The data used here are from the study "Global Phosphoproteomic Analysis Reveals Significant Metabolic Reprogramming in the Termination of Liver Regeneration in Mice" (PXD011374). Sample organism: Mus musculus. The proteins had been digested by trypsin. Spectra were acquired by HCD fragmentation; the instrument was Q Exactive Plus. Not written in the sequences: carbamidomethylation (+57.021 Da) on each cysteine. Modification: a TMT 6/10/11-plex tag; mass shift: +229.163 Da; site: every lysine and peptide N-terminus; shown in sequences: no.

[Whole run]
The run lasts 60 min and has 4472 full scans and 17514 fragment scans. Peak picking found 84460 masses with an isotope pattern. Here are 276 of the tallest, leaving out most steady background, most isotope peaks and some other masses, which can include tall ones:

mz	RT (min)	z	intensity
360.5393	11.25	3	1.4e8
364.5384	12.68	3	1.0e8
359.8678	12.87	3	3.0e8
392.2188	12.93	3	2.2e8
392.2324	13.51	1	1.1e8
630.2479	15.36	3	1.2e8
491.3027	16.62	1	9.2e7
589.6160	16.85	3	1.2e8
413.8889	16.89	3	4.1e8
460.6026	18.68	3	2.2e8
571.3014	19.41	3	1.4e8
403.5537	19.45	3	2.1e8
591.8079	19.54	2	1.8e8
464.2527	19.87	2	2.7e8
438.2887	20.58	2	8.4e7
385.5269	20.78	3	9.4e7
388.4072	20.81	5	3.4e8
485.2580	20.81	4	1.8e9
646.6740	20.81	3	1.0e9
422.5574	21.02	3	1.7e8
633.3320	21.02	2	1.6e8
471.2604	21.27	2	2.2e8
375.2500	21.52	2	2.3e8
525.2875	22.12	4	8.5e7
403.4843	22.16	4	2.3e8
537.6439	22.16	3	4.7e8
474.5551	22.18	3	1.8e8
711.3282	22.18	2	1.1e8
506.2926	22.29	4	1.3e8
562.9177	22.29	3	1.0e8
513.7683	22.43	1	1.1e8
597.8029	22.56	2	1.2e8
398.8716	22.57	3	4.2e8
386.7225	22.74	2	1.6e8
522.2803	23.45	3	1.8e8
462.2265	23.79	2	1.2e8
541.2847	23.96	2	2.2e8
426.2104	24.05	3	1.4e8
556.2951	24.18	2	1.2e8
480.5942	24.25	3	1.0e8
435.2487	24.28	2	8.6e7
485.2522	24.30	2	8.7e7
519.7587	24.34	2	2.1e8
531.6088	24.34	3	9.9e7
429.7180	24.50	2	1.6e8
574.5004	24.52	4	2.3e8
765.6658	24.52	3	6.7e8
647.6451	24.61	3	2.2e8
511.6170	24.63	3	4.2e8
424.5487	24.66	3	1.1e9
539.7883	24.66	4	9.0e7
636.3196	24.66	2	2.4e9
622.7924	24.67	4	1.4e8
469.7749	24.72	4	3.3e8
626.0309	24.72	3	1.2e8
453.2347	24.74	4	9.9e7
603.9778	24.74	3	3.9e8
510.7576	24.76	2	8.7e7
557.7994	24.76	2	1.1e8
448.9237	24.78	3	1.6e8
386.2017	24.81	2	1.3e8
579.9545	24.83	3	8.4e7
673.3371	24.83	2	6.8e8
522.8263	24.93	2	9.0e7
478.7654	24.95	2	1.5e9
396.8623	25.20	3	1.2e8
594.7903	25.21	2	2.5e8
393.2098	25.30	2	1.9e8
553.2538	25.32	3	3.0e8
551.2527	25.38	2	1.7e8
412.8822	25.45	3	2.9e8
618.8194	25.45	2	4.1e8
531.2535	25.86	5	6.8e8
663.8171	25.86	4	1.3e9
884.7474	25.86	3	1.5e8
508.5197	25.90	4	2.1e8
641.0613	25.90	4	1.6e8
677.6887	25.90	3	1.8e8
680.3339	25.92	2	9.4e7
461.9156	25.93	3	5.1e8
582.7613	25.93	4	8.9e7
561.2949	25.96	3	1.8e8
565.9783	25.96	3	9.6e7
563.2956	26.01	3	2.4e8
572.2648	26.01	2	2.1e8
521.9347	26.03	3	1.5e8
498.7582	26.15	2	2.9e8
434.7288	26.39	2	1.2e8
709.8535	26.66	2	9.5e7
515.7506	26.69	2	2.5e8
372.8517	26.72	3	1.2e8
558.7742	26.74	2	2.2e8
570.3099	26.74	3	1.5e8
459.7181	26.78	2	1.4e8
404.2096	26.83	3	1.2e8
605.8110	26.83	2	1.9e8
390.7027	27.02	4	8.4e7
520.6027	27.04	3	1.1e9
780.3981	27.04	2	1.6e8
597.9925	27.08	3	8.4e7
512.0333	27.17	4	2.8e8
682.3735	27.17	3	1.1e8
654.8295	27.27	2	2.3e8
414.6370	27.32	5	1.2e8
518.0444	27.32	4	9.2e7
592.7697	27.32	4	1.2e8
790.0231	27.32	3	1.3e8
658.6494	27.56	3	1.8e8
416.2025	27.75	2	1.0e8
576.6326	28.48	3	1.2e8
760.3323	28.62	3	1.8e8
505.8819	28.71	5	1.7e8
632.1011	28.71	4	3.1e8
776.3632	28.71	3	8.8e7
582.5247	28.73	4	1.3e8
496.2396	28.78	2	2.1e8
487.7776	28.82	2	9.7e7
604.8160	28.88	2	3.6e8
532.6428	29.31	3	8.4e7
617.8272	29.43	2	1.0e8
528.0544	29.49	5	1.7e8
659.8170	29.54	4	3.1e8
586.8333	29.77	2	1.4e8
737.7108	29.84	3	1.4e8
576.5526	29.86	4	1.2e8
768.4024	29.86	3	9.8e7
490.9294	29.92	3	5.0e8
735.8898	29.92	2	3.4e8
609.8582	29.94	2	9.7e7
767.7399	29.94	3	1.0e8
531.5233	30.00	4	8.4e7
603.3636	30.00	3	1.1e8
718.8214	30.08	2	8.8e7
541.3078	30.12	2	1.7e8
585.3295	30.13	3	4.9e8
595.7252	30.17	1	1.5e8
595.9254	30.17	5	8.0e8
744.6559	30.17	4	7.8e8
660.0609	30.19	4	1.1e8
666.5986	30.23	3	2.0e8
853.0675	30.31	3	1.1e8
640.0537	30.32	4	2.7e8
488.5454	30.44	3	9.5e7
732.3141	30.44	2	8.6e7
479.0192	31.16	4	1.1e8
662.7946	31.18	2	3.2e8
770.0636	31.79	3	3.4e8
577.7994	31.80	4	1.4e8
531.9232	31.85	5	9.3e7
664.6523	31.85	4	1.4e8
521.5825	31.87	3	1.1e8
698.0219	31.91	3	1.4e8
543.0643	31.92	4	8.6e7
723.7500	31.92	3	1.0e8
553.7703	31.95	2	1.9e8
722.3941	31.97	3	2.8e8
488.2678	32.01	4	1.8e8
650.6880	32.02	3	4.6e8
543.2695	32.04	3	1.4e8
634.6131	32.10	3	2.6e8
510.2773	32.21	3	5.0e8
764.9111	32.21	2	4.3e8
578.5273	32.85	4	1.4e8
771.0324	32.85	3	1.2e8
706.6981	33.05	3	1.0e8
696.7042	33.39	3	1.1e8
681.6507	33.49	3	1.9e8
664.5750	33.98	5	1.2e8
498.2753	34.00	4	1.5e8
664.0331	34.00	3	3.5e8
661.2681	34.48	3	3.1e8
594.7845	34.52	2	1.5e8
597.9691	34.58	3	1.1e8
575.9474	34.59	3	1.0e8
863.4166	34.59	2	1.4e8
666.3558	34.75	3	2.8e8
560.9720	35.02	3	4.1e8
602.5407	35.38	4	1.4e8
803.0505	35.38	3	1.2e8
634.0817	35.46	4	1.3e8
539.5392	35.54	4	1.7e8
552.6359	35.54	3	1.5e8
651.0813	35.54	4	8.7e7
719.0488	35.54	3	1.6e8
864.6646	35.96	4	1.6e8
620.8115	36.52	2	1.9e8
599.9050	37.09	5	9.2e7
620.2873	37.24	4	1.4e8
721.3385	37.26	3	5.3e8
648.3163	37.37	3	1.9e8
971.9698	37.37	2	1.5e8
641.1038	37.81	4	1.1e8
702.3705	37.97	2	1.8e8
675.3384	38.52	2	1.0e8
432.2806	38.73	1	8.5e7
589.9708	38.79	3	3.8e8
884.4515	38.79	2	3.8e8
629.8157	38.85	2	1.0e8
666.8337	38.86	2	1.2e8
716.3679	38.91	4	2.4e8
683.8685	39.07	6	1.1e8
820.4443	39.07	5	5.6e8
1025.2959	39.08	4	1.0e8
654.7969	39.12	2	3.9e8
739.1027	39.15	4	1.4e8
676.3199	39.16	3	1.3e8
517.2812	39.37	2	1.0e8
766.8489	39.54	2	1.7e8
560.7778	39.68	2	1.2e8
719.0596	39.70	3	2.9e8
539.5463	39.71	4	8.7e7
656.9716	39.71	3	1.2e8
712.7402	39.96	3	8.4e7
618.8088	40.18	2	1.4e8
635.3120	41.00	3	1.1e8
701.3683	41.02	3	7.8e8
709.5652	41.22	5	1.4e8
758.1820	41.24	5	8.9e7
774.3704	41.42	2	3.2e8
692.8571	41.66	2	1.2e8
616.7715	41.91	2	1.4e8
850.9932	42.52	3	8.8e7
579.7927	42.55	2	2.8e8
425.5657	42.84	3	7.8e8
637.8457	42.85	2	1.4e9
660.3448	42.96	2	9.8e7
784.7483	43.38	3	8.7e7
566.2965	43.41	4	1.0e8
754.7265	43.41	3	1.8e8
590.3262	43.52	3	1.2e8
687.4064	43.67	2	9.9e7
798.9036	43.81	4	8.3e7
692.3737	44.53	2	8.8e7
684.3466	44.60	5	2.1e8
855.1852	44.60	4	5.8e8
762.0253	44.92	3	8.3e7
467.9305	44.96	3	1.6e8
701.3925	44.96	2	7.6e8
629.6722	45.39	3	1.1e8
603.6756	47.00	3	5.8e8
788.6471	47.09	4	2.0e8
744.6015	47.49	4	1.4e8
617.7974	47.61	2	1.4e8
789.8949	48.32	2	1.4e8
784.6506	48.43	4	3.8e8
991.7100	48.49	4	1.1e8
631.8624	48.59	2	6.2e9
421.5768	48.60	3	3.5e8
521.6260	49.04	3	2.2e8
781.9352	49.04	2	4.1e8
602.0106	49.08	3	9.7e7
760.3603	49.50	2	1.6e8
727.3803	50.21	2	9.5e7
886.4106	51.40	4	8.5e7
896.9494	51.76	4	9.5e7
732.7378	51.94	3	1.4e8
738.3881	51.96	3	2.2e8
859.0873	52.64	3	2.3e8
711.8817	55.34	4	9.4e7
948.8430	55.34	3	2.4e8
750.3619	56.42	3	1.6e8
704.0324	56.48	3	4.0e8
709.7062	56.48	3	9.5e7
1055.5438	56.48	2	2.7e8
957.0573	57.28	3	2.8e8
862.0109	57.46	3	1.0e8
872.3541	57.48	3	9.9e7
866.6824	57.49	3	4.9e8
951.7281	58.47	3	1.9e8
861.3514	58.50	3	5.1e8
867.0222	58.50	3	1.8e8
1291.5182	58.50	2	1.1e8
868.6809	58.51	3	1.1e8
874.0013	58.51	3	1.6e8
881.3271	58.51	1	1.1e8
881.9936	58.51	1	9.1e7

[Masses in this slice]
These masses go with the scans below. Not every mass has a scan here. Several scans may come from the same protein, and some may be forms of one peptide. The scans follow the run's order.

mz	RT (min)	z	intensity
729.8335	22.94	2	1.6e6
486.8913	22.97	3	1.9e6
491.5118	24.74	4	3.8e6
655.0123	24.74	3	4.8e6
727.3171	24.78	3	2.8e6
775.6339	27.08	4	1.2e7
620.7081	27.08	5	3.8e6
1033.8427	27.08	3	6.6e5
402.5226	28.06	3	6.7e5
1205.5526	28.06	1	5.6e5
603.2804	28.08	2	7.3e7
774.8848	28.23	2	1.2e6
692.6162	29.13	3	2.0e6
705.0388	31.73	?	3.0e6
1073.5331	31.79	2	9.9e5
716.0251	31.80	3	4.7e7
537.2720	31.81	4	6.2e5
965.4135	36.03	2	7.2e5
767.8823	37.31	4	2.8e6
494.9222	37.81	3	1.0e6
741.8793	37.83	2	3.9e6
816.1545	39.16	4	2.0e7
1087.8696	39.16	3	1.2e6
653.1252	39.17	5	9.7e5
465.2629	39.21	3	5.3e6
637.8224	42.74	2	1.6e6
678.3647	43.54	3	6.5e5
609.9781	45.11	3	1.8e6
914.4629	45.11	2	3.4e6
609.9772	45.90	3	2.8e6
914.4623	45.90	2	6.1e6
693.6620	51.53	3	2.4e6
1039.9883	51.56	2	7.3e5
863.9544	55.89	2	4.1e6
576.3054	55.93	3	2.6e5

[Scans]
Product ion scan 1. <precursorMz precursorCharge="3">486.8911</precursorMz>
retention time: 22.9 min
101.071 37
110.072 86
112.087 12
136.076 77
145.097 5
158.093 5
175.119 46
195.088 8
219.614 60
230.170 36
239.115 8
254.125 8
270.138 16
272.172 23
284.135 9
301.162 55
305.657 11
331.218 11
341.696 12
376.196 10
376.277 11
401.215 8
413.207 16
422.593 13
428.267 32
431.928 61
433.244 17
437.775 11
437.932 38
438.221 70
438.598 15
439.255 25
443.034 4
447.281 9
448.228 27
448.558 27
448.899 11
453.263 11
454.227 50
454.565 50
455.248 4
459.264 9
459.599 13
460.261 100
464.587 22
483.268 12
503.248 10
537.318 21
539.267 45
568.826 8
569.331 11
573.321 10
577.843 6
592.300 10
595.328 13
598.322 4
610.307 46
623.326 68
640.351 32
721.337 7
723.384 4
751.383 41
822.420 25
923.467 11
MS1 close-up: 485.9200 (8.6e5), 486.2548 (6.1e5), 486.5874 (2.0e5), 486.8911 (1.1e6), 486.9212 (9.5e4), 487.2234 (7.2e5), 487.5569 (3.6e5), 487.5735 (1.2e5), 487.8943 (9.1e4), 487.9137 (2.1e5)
Ions assigned:
  175.119 y1
  331.218 b1
  460.261 b2
  623.326 b3
  751.383 b4
  822.420 b5
  923.467 b6
  158.093 y1-17
  301.162 y3-98
  438.221 y4-98
  219.614 y4-98^2
  539.267 y5-98
  270.138 y5-98^2
  610.307 y6-98
  305.657 y6-98^2
  595.328 a3
  723.384 a4
  454.227 precursor-98^3
  195.088 int. HG
  239.115 int. TH
  101.071 Imm-Q
  110.072 Imm-H
  112.087 Imm-R-17
  136.076 Imm-Y
  230.170 whole tag
  454.565 precursor-98^3 iso1
Rank 1: TEYQATHGS(+79.97)R
Confidence: 99%
Alternative assignments: none close
From: Band 4.1-like protein 4B (Epb41l4b, Q9JMC8)

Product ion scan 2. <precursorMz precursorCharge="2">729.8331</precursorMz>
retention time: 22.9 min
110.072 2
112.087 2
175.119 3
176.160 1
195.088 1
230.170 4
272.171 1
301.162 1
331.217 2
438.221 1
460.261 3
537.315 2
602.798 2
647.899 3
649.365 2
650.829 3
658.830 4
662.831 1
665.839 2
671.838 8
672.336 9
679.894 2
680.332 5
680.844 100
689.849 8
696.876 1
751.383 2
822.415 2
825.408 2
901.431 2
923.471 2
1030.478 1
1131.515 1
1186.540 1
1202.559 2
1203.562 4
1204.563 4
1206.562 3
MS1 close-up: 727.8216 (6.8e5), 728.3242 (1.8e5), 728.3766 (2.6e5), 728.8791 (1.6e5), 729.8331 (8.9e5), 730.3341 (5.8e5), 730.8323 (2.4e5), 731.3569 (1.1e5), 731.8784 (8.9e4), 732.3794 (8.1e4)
Same neutral mass as scan 1, in a different charge state and at about the same time. Recurring here: scan 1's b1, b2, b4, b5, b6 and y1.
Ions assigned:
  175.119 y1
  331.217 b1
  460.261 b2
  751.383 b4
  822.415 b5
  923.471 b6
  301.162 y3-98
  438.221 y4-98
  901.431 y8-98
  1030.478 y9-98
  680.844 precursor-98^2
  195.088 int. HG
  110.072 Imm-H
  112.087 Imm-R-17
  230.170 whole tag
Rank 1: TEYQATHGS(+79.97)R
Confidence: 99%
Alternative assignments: none close
From: Band 4.1-like protein 4B (Epb41l4b, Q9JMC8)

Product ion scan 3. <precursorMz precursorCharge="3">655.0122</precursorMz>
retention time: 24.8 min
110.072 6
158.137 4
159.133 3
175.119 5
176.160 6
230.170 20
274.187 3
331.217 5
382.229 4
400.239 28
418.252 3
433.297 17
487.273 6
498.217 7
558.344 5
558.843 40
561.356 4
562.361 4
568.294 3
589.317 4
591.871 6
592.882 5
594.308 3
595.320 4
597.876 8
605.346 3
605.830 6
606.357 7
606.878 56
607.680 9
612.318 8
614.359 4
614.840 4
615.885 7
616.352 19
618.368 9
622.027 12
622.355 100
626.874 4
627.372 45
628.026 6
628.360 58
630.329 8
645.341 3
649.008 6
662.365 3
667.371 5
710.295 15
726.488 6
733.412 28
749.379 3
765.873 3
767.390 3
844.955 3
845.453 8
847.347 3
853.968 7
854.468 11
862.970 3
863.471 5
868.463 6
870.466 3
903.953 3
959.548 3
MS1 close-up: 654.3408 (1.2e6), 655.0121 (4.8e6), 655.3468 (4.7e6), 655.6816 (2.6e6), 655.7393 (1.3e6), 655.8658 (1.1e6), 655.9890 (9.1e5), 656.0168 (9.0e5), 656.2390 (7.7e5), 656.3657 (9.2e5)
Ions assigned:
  433.297 y2
  662.365 y4
  558.843 y6^2
  627.372 y7^2
  733.412 y9^2
  331.217 b1
  498.217 b2
  710.295 b4
  847.347 b5
  765.873 b9^2
  645.341 y4-17
  618.368 y7-18^2
  400.239 b2-98
  612.318 b4-98
  749.379 b5-98
  622.355 precursor-98^3
  649.008 precursor-18^3
  110.072 Imm-H
  230.170 whole tag
Rank 1: TS(+79.97)PDHPKNDGK
Confidence: 99%
Alternative assignments: none close
From: FHF complex subunit HOOK interacting protein 2A (Fhip2a, Q8CDM8)

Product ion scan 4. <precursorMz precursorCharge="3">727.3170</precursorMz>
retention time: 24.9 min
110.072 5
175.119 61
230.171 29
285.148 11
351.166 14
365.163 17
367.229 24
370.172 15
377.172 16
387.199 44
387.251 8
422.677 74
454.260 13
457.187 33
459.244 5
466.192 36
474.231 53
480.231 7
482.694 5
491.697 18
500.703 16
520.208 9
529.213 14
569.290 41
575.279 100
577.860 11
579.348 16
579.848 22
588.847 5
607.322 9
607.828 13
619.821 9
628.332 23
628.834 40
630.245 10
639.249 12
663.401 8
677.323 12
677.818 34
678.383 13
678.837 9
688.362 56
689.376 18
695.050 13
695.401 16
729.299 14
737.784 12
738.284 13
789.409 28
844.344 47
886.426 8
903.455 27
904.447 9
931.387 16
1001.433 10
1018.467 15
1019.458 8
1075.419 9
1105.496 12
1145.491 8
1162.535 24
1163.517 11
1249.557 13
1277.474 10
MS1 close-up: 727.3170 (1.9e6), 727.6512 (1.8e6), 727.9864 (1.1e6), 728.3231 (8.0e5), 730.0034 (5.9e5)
Ions assigned:
  175.119 y1
  387.199 y3
  474.231 y4
  575.279 y5
  688.362 y6
  789.409 y7
  903.455 y8
  1162.535 y11
  1249.557 y12
  367.229 b1
  454.260 b2
  569.290 b3
  285.148 b3^2
  365.163 b4^2
  844.344 b5
  422.677 b5^2
  931.387 b6
  466.192 b6^2
  639.249 b10^2
  370.172 y3-17
  886.426 y8-17
  457.187 b6-18^2
  500.703 b7-18^2
  529.213 b8-18^2
  630.245 b10-18^2
  737.784 b12-18^2
  738.284 b12-17^2
  110.072 Imm-H
  230.171 whole tag
Rank 1: HSDCDSSGSDNTLTSPDR
Confidence: 99%
Alternative assignments: none close
From: Serine/threonine-protein kinase VRK3 (Vrk3, Q8K3G5)

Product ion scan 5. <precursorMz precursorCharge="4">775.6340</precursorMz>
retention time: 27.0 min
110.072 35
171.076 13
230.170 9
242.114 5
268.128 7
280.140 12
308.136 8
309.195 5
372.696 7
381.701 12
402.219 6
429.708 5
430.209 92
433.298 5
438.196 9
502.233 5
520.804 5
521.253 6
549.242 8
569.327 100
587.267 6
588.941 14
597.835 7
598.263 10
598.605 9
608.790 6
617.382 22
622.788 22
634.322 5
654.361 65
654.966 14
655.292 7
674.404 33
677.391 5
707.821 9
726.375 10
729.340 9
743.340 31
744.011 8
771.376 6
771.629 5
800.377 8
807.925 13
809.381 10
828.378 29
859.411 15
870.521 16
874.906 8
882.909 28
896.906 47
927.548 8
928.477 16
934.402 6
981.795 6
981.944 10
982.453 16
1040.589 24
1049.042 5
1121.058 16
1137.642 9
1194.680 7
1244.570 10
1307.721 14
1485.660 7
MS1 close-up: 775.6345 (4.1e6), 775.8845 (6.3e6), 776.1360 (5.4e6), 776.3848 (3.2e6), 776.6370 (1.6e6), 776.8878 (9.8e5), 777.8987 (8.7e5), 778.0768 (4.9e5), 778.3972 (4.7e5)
Ions assigned:
  433.298 y2
  617.382 y4
  309.195 y4^2
  674.404 y5
  870.521 y7
  927.548 y8
  1121.058 y23^2
  402.219 b2
  372.696 b5^2
  859.411 b6
  430.209 b6^2
  809.381 b24^3
  828.378 b25^3
  726.375 b5-18
  771.376 precursor-17^4
  242.114 int. GPS
  110.072 Imm-H
  230.170 whole tag
  771.629 precursor-17^4 iso1
Rank 1: GDRGEN(+0.98)GS(+79.97)PGAPGAPGHPGPPGPVGPSGK
Confidence: 90%
Alternative assignments: none close
From: Collagen alpha-1(III) chain (Col3a1, P08121)

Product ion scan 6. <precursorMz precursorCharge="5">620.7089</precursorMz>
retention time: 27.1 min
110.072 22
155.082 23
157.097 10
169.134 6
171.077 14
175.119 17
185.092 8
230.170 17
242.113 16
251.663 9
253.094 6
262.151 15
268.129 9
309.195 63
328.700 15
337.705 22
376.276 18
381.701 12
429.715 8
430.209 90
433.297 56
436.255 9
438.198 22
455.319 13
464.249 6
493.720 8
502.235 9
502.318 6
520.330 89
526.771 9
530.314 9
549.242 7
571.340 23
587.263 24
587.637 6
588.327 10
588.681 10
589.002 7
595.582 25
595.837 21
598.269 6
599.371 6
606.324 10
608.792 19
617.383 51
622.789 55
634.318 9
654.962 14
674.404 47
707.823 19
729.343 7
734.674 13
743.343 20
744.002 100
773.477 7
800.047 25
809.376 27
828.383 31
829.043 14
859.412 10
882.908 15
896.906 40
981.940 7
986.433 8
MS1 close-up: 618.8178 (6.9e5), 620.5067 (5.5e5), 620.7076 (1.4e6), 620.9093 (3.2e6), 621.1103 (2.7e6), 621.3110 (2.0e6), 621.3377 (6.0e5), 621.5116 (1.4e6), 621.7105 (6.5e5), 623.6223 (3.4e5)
Same neutral mass as scan 5, at another charge and at about the same time. The peaks in common include that scan's b6, b6^2, b24^3, b25^3, y2, y4, y4^2 and y5.
Ions assigned:
  376.276 y1
  433.297 y2
  520.330 y3
  617.383 y4
  309.195 y4^2
  674.404 y5
  337.705 y5^2
  773.477 y6
  859.412 b6
  430.209 b6^2
  744.002 b22^3
  809.376 b24^3
  828.383 b25^3
  502.318 y3-18
  251.663 y3-18^2
  599.371 y4-18
  328.700 y5-18^2
  155.082 int. PG
  157.097 int. VG
  185.092 int. PS
  242.113 int. GPS
  110.072 Imm-H
  230.170 whole tag
Rank 1: GDRGEN(+0.98)GS(+79.97)PGAPGAPGHPGPPGPVGPSGK
Confidence: 90%
Alternative assignments: none close
From: Collagen alpha-1(III) chain (Col3a1, P08121)

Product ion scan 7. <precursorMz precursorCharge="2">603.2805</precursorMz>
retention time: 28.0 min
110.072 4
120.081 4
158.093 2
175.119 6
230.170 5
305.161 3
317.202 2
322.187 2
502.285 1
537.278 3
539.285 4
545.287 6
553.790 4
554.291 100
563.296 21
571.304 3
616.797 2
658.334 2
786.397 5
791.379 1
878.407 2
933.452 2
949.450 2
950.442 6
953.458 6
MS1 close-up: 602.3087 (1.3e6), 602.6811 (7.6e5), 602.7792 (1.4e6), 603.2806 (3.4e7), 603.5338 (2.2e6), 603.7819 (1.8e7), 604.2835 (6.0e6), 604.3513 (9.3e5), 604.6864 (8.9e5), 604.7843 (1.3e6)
Ions assigned:
  175.119 y1
  322.187 y2
  537.278 y4
  317.202 b1
  502.285 b3
  158.093 y1-17
  305.161 y2-17
  791.379 y7-98
  571.304 b4-98
  658.334 b5-98
  786.397 b6-98
  554.291 precursor-98^2
  120.081 Imm-F
  230.170 whole tag
Rank 1: SQGS(+79.97)SQFR
Confidence: 98%
Alternative assignments: none close
From: Serine/threonine-protein phosphatase 2A 56 kDa regulatory subunit alpha isoform (Ppp2r5a, Q6PD03)

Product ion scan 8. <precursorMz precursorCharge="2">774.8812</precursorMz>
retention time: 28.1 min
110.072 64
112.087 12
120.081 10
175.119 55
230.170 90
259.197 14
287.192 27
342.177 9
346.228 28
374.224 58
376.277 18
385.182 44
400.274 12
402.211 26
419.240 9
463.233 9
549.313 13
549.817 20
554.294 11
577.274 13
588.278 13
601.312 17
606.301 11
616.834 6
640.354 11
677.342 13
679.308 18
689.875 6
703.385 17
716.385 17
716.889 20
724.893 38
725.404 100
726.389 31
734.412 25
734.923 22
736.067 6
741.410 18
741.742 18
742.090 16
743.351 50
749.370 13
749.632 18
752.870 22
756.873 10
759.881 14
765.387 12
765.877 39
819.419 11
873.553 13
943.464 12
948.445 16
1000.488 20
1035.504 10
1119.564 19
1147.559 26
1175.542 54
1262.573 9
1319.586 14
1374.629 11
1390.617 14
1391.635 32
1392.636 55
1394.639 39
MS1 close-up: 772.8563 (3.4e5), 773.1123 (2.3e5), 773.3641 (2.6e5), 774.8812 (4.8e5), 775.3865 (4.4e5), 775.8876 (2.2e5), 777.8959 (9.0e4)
Ions assigned:
  175.119 y1
  402.211 y4
  606.301 y6
  677.342 y7
  948.445 y10
  1175.542 y13
  588.278 y13^2
  1262.573 y14
  287.192 b1
  374.224 b2
  601.312 b5
  943.464 b9
  1000.488 b10
  1147.559 b11
  1374.629 b14
  385.182 y4-17
  259.197 a1
  346.228 a2
  1119.564 a11
  765.877 precursor-18^2
  112.087 Imm-R-17
  120.081 Imm-F
  230.170 whole tag
Rank 1: GSP(+15.99)GGP(+15.99)GTAGFP(+15.99)GGR
Confidence: 70%
Alternative assignments: none close
From: Collagen alpha-1(III) chain (Col3a1, P08121), if the peptide is right

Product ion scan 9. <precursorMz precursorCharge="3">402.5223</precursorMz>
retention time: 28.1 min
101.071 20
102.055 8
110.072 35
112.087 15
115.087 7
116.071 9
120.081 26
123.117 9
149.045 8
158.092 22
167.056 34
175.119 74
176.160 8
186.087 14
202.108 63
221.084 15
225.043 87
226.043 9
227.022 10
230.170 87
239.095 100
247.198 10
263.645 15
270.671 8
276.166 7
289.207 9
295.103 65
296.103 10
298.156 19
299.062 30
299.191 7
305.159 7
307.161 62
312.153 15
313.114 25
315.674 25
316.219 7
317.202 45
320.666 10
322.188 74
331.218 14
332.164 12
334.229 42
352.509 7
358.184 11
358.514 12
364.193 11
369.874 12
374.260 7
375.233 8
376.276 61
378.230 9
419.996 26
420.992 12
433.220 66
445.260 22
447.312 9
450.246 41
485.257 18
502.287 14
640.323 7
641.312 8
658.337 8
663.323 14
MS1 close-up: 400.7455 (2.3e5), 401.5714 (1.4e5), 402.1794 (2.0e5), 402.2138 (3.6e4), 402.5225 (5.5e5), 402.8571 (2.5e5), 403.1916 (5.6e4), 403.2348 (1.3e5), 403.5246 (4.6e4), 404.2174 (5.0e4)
The same neutral mass as scan 7, at another charge and at about the same time. A modification may sit on another residue here, which would move the fragments between the two sites. Shared peaks include that scan's b1, b3, y1 and y2.
Ions assigned:
  175.119 y1
  322.188 y2
  450.246 y3
  317.202 b1
  445.260 b2
  502.287 b3
  158.092 y1-17
  305.159 y2-17
  433.220 y3-17
  663.323 y6-98
  332.164 y6-98^2
  485.257 b3-17
  658.337 b5-98
  289.207 a1
  101.071 Imm-Q
  112.087 Imm-R-17
  120.081 Imm-F
  230.170 whole tag
Rank 1: SQGSS(+79.97)QFR
Confidence: 60%
Alternative assignments: SQGS(+79.97)SQFR - 40%
From: Serine/threonine-protein phosphatase 2A 56 kDa regulatory subunit alpha isoform (Ppp2r5a, Q6PD03)

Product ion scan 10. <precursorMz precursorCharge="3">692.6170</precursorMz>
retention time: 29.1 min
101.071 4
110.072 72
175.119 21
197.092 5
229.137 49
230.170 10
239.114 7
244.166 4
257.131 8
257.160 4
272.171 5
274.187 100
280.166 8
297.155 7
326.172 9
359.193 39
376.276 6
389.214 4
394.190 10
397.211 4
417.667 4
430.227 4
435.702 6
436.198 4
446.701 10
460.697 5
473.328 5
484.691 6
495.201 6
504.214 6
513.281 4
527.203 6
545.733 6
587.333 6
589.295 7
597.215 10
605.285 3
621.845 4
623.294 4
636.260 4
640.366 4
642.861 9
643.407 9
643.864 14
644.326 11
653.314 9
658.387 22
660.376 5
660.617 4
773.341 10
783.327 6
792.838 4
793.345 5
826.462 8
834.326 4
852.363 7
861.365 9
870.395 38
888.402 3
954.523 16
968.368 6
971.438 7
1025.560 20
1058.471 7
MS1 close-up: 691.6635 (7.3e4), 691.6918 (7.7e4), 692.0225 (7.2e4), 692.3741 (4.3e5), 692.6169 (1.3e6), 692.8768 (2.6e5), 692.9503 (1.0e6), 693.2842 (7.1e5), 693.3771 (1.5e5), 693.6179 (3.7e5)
Ions assigned: nothing assigned
Rank 1: no peptide assigned

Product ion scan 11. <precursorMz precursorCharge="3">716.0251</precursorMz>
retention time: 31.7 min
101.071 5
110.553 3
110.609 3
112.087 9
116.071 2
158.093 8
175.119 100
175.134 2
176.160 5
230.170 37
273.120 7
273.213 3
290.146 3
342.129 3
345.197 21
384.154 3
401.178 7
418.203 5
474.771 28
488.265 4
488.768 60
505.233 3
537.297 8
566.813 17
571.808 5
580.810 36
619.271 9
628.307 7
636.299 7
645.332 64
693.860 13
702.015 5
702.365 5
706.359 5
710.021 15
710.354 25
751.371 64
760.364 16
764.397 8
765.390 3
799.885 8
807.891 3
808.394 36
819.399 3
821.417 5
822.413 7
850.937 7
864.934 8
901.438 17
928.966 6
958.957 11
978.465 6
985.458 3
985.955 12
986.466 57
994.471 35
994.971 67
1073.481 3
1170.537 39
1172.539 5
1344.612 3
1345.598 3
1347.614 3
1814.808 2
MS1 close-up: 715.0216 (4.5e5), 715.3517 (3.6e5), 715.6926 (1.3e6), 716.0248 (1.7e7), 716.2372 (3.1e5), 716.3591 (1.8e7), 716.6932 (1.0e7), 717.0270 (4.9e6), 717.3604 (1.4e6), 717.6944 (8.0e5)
Ions assigned:
  175.119 y1
  290.146 y2
  418.203 y3
  645.332 y5
  760.364 y6
  1073.481 y9
  1170.537 y10
  764.397 y11^2
  821.417 y12^2
  901.438 y13^2
  345.197 b1
  505.233 b2
  619.271 b3
  488.768 b4^2
  537.297 b5^2
  580.810 b6^2
  693.860 b8^2
  751.371 b9^2
  808.394 b10^2
  864.934 b11^2
  928.966 b12^2
  158.093 y1-17
  273.120 y2-17
  401.178 y3-17
  628.307 y5-17
  571.808 b6-18^2
  799.885 b10-17^2
  710.021 precursor-18^3
  710.354 precursor-17^3
  342.129 int. PED
  101.071 Imm-Q
  112.087 Imm-R-17
  230.170 whole tag
Rank 1: DCNKPSPEDNIQDR
Confidence: 99%
Alternative assignments: none close
From: Ceruloplasmin (Cp, Q61147)

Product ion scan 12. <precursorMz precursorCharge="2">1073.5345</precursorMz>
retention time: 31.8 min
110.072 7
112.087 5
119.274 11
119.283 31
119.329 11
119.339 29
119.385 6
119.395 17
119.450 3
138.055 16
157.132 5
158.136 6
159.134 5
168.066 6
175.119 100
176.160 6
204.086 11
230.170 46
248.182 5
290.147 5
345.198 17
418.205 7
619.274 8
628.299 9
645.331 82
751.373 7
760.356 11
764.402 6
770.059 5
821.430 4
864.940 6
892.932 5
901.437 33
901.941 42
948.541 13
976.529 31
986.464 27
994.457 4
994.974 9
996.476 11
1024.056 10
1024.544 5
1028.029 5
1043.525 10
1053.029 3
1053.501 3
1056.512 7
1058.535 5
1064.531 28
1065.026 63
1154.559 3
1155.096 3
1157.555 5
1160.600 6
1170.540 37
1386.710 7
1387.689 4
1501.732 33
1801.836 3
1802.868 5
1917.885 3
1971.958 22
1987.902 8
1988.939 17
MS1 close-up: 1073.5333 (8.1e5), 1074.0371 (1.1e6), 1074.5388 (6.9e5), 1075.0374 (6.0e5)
The same neutral mass as scan 11, at another charge and at about the same time. Recurring here: that scan's y2, y3, y5, y6, y10, y11^2, y12^2 and y13^2.
Ions assigned:
  175.119 y1
  290.147 y2
  418.205 y3
  645.331 y5
  760.356 y6
  986.464 y8
  1170.540 y10
  764.402 y11^2
  821.430 y12^2
  901.437 y13^2
  345.198 b1
  619.274 b3
  976.529 b4
  1160.600 b6
  1386.710 b8
  1501.732 b9
  751.373 b9^2
  864.940 b11^2
  1971.958 b13
  628.299 y5-17
  892.932 y13-17^2
  948.541 a4
  1064.531 precursor-18^2
  1065.026 precursor-17^2
  112.087 Imm-R-17
  230.170 whole tag
  901.941 y13^2 iso1
Rank 1: DCNKPSPEDNIQDR
Confidence: 99%
Alternative assignments: none close
From: Ceruloplasmin (Cp, Q61147)

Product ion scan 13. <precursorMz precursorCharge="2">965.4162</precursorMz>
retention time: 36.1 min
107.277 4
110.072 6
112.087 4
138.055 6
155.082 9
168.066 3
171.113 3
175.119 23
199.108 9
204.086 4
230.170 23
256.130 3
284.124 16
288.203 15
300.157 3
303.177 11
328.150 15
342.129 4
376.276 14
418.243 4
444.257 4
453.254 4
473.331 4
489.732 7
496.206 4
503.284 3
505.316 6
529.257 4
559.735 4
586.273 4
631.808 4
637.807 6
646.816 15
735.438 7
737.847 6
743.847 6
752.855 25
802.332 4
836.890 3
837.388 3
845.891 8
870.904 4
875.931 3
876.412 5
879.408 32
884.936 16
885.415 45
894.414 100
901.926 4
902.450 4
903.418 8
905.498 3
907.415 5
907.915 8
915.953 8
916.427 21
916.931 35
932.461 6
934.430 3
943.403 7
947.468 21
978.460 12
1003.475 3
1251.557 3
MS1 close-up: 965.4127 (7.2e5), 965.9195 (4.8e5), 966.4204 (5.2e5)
Ions assigned: nothing assigned
Rank 1: unassigned

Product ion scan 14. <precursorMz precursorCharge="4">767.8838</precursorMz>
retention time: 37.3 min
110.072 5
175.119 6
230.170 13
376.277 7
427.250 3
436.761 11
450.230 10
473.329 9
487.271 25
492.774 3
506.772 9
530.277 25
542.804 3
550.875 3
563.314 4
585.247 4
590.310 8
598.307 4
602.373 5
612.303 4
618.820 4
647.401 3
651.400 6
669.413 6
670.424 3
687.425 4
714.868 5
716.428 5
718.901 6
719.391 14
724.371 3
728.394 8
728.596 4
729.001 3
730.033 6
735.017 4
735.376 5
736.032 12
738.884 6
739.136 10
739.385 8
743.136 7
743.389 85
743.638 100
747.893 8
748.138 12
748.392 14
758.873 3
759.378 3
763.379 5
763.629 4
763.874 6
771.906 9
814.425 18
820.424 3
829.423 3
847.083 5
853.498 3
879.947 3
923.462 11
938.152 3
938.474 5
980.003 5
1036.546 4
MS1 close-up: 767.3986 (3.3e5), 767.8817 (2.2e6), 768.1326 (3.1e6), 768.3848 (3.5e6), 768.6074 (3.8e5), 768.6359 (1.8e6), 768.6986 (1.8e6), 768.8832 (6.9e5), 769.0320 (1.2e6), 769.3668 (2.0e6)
Ions assigned:
  376.277 y1
  602.373 y3
  436.761 y5^2
  542.804 y7^2
  728.394 y11^2
  771.906 y12^2
  829.423 y13^2
  879.947 y14^2
  923.462 y15^2
  980.003 y16^2
  1036.546 y17^2
  847.083 y21^3
  530.277 b3
  612.303 b9^2
  719.391 y11-18^2
  820.424 y13-18^2
  450.230 b7-98^2
  506.772 b8-98^2
  563.314 b9-98^2
  714.868 b12-98^2
  743.389 precursor-98^4
  763.379 precursor-18^4
  763.629 precursor-17^4
  230.170 whole tag
  743.638 precursor-98^4 iso1
  763.874 precursor-17^4 iso1
Rank 1: NADSRGS(+79.97)LISTDSGNSLPDRNPEK
Confidence: 55%
Alternative assignments: NADS(+79.97)RGSLISTDSGNSLPDRNPEK - 40%
From: Dedicator of cytokinesis 9 (Dock9, E9QMR2)

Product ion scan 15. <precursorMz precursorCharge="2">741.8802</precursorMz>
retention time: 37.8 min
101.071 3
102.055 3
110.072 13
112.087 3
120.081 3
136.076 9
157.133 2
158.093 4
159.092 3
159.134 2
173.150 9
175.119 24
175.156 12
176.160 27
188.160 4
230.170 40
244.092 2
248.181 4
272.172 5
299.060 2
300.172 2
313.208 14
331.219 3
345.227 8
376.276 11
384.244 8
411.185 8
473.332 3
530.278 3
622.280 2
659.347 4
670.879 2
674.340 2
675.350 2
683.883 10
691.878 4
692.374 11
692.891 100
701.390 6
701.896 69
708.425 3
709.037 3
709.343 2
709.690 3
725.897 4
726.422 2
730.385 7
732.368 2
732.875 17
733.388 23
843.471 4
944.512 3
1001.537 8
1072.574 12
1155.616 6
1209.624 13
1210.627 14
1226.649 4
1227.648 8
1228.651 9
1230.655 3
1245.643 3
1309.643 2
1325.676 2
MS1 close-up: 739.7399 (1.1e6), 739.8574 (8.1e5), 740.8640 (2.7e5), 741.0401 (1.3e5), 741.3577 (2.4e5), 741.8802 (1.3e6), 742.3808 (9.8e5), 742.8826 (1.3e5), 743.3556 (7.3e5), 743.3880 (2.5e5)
Ions assigned:
  175.119 y1
  345.227 y3
  659.347 y6
  730.385 y7
  843.471 y8
  944.512 y9
  1001.537 y10
  1072.574 y11
  411.185 b1
  158.093 y1-17
  384.244 b2-98
  622.280 b4-18
  692.891 precursor-98^2
  732.875 precursor-18^2
  102.055 Imm-E
  112.087 Imm-R-17
  230.170 whole tag
Rank 1: T(+79.97)AGTIAANEAVR
Confidence: 99%
Alternative assignments: none close
From: Desmoglein-2 (Dsg2, O55111)

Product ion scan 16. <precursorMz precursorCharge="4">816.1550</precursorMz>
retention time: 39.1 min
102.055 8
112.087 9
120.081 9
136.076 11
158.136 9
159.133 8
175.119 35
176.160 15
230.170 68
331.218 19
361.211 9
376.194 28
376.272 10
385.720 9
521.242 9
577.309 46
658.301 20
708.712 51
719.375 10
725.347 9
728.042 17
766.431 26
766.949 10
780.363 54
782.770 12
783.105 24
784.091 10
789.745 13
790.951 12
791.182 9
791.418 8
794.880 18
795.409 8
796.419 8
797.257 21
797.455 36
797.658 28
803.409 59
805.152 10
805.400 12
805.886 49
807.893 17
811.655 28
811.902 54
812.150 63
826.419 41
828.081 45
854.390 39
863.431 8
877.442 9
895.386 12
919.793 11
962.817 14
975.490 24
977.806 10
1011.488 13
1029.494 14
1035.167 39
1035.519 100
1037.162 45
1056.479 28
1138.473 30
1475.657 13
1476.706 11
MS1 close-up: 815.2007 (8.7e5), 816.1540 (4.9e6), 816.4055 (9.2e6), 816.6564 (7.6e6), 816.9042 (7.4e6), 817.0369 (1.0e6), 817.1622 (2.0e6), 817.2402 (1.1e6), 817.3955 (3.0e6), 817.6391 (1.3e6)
Ions assigned:
  175.119 y1
  376.194 y3
  780.363 y6
  895.386 y7
  1138.473 y9
  805.886 y11^2
  728.042 y14^3
  803.409 y16^3
  977.806 y20^3
  331.218 b1
  725.347 b4
  854.390 b5
  719.375 b8^2
  826.419 b10^2
  708.712 b12^3
  789.745 b14^3
  828.081 b15^3
  919.793 b17^3
  962.817 b18^3
  811.655 precursor-18^4
  811.902 precursor-17^4
  102.055 Imm-E
  112.087 Imm-R-17
  120.081 Imm-F
  230.170 whole tag
  812.150 precursor-17^4 iso1
Rank 1: TFCSEPEKVDKDNEDFQESNR
Confidence: 99%
Alternative assignments: none close
From: Ceruloplasmin (Cp, Q61147)

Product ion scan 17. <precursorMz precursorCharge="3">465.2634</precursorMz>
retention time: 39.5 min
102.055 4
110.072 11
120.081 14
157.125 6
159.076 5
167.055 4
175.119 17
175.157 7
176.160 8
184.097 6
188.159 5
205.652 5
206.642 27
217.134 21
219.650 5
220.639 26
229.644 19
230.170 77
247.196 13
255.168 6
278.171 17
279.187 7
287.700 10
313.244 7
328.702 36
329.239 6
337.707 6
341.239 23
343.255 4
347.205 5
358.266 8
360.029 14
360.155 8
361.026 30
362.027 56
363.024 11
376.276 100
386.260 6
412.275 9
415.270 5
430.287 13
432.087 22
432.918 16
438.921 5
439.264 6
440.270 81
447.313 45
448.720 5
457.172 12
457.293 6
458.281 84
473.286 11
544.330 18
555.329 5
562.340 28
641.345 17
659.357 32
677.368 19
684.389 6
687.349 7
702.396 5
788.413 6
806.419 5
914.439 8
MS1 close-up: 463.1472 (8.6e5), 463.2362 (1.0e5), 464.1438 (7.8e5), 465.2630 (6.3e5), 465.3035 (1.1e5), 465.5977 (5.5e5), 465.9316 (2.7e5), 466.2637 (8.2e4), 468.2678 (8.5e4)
Ions assigned:
  376.276 y1
  343.255 b1
  430.287 b2
  544.330 b3
  659.357 b4
  358.266 y1-18
  412.275 b2-18
  641.345 b4-18
  230.170 whole tag
Rank 1: LSNDDMLK
Confidence: 70%
Alternative assignments: none close
From: Dedicator of cytokinesis 9 (Dock9, E9QMR2), if the peptide is right

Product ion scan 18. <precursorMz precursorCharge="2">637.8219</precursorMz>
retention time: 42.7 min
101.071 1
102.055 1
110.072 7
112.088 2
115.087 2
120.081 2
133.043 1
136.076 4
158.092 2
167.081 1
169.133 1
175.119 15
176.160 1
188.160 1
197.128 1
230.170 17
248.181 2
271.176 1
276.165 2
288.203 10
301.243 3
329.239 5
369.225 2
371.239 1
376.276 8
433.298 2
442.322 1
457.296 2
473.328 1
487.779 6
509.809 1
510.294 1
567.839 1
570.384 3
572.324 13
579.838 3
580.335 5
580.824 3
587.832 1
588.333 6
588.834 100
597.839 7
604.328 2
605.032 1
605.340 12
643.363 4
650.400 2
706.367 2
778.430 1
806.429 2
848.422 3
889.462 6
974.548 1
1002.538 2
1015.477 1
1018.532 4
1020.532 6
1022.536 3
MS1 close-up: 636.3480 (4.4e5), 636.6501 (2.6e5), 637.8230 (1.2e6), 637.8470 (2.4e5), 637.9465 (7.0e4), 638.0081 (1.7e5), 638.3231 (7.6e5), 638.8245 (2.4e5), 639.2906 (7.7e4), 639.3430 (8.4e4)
Ions assigned:
  175.119 y1
  288.203 y2
  329.239 b1
  457.296 b2
  572.324 b3
  643.363 b4
  806.429 b5
  158.092 y1-17
  271.176 y2-17
  371.239 y3-98
  605.340 y5-98
  848.422 y7-98
  889.462 b6-98
  1002.538 b7-98
  301.243 a1
  778.430 a5
  588.834 precursor-98^2
  101.071 Imm-Q
  112.088 Imm-R-17
  136.076 Imm-Y
  230.170 whole tag
Rank 1: VQDAYT(+79.97)LR
Confidence: 99%
Alternative assignments: none close
From: Histidine ammonia-lyase (Hal, P35492)

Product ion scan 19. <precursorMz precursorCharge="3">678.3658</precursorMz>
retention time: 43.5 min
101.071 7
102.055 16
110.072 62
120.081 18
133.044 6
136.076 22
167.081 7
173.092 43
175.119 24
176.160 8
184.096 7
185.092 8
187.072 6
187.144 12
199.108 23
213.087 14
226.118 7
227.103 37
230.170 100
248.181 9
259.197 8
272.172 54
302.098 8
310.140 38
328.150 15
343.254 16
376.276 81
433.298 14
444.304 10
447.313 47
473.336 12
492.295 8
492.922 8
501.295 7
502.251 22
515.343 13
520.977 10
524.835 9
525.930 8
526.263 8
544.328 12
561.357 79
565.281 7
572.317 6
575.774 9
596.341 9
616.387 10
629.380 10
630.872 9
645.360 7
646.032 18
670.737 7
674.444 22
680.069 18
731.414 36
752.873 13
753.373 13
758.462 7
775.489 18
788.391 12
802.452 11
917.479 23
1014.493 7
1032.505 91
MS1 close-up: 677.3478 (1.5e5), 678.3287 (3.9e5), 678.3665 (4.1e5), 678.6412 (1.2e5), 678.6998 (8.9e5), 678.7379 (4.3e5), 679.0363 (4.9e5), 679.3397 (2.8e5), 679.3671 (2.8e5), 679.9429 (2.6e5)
Ions assigned:
  376.276 y1
  447.313 y2
  561.357 y3
  674.444 y4
  775.489 y5
  501.295 y7^2
  343.254 b1
  444.304 b2
  515.343 b3
  616.387 b4
  731.414 b5
  802.452 b6
  917.479 b7
  1032.505 b8
  544.328 y3-17
  758.462 y5-17
  492.295 y7-18^2
  1014.493 b8-18
  302.098 int. DAD
  310.140 int. PET-18
  328.150 int. PET
  102.055 Imm-E
  230.170 whole tag
Rank 1: ITATDADDPETLNAK
Confidence: 99%
Alternative assignments: none close
From: Desmoglein-2 (Dsg2, O55111)

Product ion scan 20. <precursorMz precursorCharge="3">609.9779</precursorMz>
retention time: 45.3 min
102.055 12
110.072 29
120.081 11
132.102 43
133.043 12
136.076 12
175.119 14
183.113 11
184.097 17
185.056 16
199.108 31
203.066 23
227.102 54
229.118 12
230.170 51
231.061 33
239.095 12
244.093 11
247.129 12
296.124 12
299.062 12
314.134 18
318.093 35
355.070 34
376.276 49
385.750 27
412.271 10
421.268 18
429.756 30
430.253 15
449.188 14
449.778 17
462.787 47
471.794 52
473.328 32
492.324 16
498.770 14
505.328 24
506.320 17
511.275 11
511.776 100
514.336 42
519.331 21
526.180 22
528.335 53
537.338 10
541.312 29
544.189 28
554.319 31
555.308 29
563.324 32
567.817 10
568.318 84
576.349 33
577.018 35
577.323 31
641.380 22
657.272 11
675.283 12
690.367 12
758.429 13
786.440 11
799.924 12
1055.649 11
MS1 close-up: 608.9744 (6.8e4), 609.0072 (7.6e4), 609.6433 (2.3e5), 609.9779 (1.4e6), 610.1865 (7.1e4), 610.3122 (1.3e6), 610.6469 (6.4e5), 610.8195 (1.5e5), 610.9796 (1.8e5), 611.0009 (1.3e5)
Ions assigned:
  132.102 y1
  247.129 y2
  449.188 y4
  675.283 y6
  577.323 b6^2
  690.367 b8^2
  229.118 y2-18
  657.272 y6-18
  385.750 b3-98^2
  421.268 b4-98^2
  471.794 b5-98^2
  511.776 b5-18^2
  528.335 b6-98^2
  568.318 b6-18^2
  641.380 b8-98^2
  799.924 b11-98^2
  296.124 int. PES-18
  314.134 int. PES
  318.093 int. SDD
  544.189 int. PESDD
  102.055 Imm-E
  230.170 whole tag
Rank 1: KNS(+79.97)ATIPESDDL
Confidence: 98%
Alternative assignments: none close
From: Histidine ammonia-lyase (Hal, P35492)

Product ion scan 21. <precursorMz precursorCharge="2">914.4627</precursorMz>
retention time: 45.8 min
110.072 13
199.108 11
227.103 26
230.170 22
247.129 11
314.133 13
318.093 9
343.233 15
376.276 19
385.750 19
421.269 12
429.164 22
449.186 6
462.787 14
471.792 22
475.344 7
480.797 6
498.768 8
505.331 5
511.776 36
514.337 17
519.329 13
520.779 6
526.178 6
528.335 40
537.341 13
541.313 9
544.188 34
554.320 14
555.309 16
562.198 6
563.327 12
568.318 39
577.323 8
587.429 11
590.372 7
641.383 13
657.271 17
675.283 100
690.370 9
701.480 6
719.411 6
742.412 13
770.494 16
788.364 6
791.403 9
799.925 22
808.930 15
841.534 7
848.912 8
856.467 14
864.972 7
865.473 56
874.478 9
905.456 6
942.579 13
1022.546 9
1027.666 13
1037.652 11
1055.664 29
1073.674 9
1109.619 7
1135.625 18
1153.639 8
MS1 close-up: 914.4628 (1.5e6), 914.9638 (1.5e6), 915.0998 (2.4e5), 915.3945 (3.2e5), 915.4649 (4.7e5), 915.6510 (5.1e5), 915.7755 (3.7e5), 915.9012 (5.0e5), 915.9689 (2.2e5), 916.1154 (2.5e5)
Same neutral mass as scan 20, in a different charge state. The peaks in common include that scan's b6^2, b8^2, y2, y4 and y6.
Ions assigned:
  247.129 y2
  449.186 y4
  675.283 y6
  788.364 y7
  587.429 b1
  1153.639 b6
  577.323 b6^2
  690.370 b8^2
  791.403 b10^2
  848.912 b11^2
  657.271 y6-18
  770.494 b3-98
  841.534 b4-98
  942.579 b5-98
  1022.546 b5-18
  1055.664 b6-98
  1135.625 b6-18
  528.335 b6-98^2
  568.318 b6-18^2
  641.383 b8-98^2
  742.412 b10-98^2
  799.925 b11-98^2
  865.473 precursor-98^2
  905.456 precursor-18^2
  199.108 int. PE-28
  227.103 int. PE
  314.133 int. PES
  318.093 int. SDD
  429.164 int. PESD
  544.188 int. PESDD
  230.170 whole tag
Rank 1: KNS(+79.97)ATIPESDDL
Confidence: 99%
Alternative assignments: none close
From: Histidine ammonia-lyase (Hal, P35492)

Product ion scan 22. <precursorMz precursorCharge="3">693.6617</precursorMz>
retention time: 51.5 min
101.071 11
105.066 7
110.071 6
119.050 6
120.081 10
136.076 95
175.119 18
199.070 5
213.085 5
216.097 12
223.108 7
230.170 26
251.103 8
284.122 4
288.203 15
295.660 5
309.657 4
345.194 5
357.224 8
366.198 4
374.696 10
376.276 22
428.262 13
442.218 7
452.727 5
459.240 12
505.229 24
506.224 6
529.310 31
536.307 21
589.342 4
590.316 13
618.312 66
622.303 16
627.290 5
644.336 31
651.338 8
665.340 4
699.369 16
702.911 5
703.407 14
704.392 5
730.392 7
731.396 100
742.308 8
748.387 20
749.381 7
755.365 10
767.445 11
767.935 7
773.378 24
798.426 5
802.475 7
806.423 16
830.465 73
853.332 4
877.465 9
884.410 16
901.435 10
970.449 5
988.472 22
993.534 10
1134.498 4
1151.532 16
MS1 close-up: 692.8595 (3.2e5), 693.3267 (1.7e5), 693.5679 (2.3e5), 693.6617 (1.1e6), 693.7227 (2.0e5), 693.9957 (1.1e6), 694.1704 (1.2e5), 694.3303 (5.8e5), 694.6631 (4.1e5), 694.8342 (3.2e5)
Ions assigned:
  175.119 y1
  288.203 y2
  627.290 y5
  742.308 y6
  345.194 b1
  505.229 b2
  618.312 b3
  731.396 b4
  830.465 b5
  993.534 b6
  357.224 y3-98
  428.262 y4-98
  529.310 y5-98
  644.336 y6-98
  773.378 y7-98
  901.435 y8-98
  988.472 y9-98
  1151.532 y10-98
  590.316 a3
  802.475 a5
  216.097 int. SQ
  223.108 int. YS-28
  251.103 int. YS
  101.071 Imm-Q
  136.076 Imm-Y
  230.170 whole tag
Rank 1: DCLLVYSQEDTAS(+79.97)LR
Confidence: 99%
Alternative assignments: none close
From: Desmoglein-2 (Dsg2, O55111)

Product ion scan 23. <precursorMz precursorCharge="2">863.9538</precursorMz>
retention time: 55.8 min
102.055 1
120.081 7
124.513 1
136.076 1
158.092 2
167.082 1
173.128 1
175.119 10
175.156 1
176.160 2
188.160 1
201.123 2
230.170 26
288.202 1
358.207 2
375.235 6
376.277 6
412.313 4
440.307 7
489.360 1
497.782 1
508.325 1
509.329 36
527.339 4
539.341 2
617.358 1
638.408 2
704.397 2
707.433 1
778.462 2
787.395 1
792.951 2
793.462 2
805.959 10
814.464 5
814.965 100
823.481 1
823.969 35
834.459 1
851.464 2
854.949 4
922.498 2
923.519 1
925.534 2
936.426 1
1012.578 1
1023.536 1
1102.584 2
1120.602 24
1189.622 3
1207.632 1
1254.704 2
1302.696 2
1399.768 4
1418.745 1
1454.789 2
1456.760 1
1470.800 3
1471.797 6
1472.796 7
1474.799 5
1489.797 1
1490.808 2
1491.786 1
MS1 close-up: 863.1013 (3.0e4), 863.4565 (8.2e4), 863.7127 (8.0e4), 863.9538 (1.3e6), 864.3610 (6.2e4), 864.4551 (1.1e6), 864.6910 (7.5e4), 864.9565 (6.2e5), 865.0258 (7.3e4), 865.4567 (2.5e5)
Ions assigned:
  175.119 y1
  288.202 y2
  375.235 y3
  617.358 y5
  704.397 y6
  851.464 y7
  922.498 y8
  1023.536 y9
  1120.602 y10
  440.307 b2
  158.092 y1-17
  358.207 y3-17
  1102.584 y10-18
  1189.622 y11-98
  1302.696 y12-98
  509.329 b3-98
  707.433 b5-98
  787.395 b5-18
  778.462 b6-98
  925.534 b7-98
  1012.578 b8-98
  1254.704 b10-98
  412.313 a2
  814.965 precursor-98^2
  854.949 precursor-18^2
  173.128 int. SL-28
  201.123 int. SL
  102.055 Imm-E
  120.081 Imm-F
  230.170 whole tag
Rank 1: PLS(+79.97)PTAFSLESLR
Confidence: 99%
Alternative assignments: none close
From: Histidine ammonia-lyase (Hal, P35492)

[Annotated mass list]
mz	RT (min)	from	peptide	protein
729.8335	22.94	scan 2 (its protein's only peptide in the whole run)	TEYQATHGS(+79.97)R	Epb41l4b (rests on one peptide)
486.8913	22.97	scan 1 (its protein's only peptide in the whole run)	TEYQATHGS(+79.97)R	Epb41l4b (rests on one peptide)
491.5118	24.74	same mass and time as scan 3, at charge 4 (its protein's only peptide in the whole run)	TS(+79.97)PDHPKNDGK	Fhip2a (rests on one peptide)
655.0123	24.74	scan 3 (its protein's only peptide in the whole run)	TS(+79.97)PDHPKNDGK	Fhip2a (rests on one peptide)
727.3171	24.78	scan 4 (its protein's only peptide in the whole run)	HSDCDSSGSDNTLTSPDR	Vrk3 (rests on one peptide)
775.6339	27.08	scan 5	GDRGEN(+0.98)GS(+79.97)PGAPGAPGHPGPPGPVGPSGK	Col3a1
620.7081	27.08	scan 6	GDRGEN(+0.98)GS(+79.97)PGAPGAPGHPGPPGPVGPSGK	Col3a1
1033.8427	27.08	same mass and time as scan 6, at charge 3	GDRGEN(+0.98)GS(+79.97)PGAPGAPGHPGPPGPVGPSGK	Col3a1
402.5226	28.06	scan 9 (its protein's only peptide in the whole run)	SQGSS(+79.97)QFR (site uncertain)	Ppp2r5a (rests on one peptide)
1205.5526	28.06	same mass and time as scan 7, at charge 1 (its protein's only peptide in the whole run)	SQGS(+79.97)SQFR	Ppp2r5a (rests on one peptide)
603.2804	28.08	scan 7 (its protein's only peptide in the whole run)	SQGS(+79.97)SQFR	Ppp2r5a (rests on one peptide)
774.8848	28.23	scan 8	GSP(+15.99)GGP(+15.99)GTAGFP(+15.99)GGR (uncertain)	Col3a1, if the peptide is right
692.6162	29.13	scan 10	not assigned	-
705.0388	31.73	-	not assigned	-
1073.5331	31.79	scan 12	DCNKPSPEDNIQDR	Cp
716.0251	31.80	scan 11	DCNKPSPEDNIQDR	Cp
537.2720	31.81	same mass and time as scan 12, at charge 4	DCNKPSPEDNIQDR	Cp
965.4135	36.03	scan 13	not assigned	-
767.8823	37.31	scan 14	NADSRGS(+79.97)LISTDSGNSLPDRNPEK (site uncertain)	Dock9
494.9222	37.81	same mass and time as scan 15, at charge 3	T(+79.97)AGTIAANEAVR	Dsg2
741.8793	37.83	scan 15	T(+79.97)AGTIAANEAVR	Dsg2
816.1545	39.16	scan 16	TFCSEPEKVDKDNEDFQESNR	Cp
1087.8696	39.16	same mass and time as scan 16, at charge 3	TFCSEPEKVDKDNEDFQESNR	Cp
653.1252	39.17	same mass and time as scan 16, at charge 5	TFCSEPEKVDKDNEDFQESNR	Cp
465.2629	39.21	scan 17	LSNDDMLK (uncertain)	Dock9, if the peptide is right
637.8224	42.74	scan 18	VQDAYT(+79.97)LR	Hal
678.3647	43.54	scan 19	ITATDADDPETLNAK	Dsg2
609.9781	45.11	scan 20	KNS(+79.97)ATIPESDDL	Hal
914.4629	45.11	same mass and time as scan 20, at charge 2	KNS(+79.97)ATIPESDDL	Hal
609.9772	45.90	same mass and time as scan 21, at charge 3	KNS(+79.97)ATIPESDDL	Hal
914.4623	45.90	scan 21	KNS(+79.97)ATIPESDDL	Hal
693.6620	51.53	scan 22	DCLLVYSQEDTAS(+79.97)LR	Dsg2
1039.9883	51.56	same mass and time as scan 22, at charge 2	DCLLVYSQEDTAS(+79.97)LR	Dsg2
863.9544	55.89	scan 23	PLS(+79.97)PTAFSLESLR	Hal
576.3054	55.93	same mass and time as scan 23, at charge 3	PLS(+79.97)PTAFSLESLR	Hal

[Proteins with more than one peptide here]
- Scans 11, 12 and 16: 2 peptides of Ceruloplasmin (Cp, Q61147). These scans cover residues 237-257 and 355-368 of its 1061 residues.
- Scans 15, 19 and 22: 3 peptides of Desmoglein-2 (Dsg2, O55111). These scans cover residues 186-200, 741-752 and 798-812 of its 1122 residues.
- Scans 18, 20, 21 and 23: 3 peptides of Histidine ammonia-lyase (Hal, P35492). These scans cover residues 391-398 and 633-657 of its 657 residues.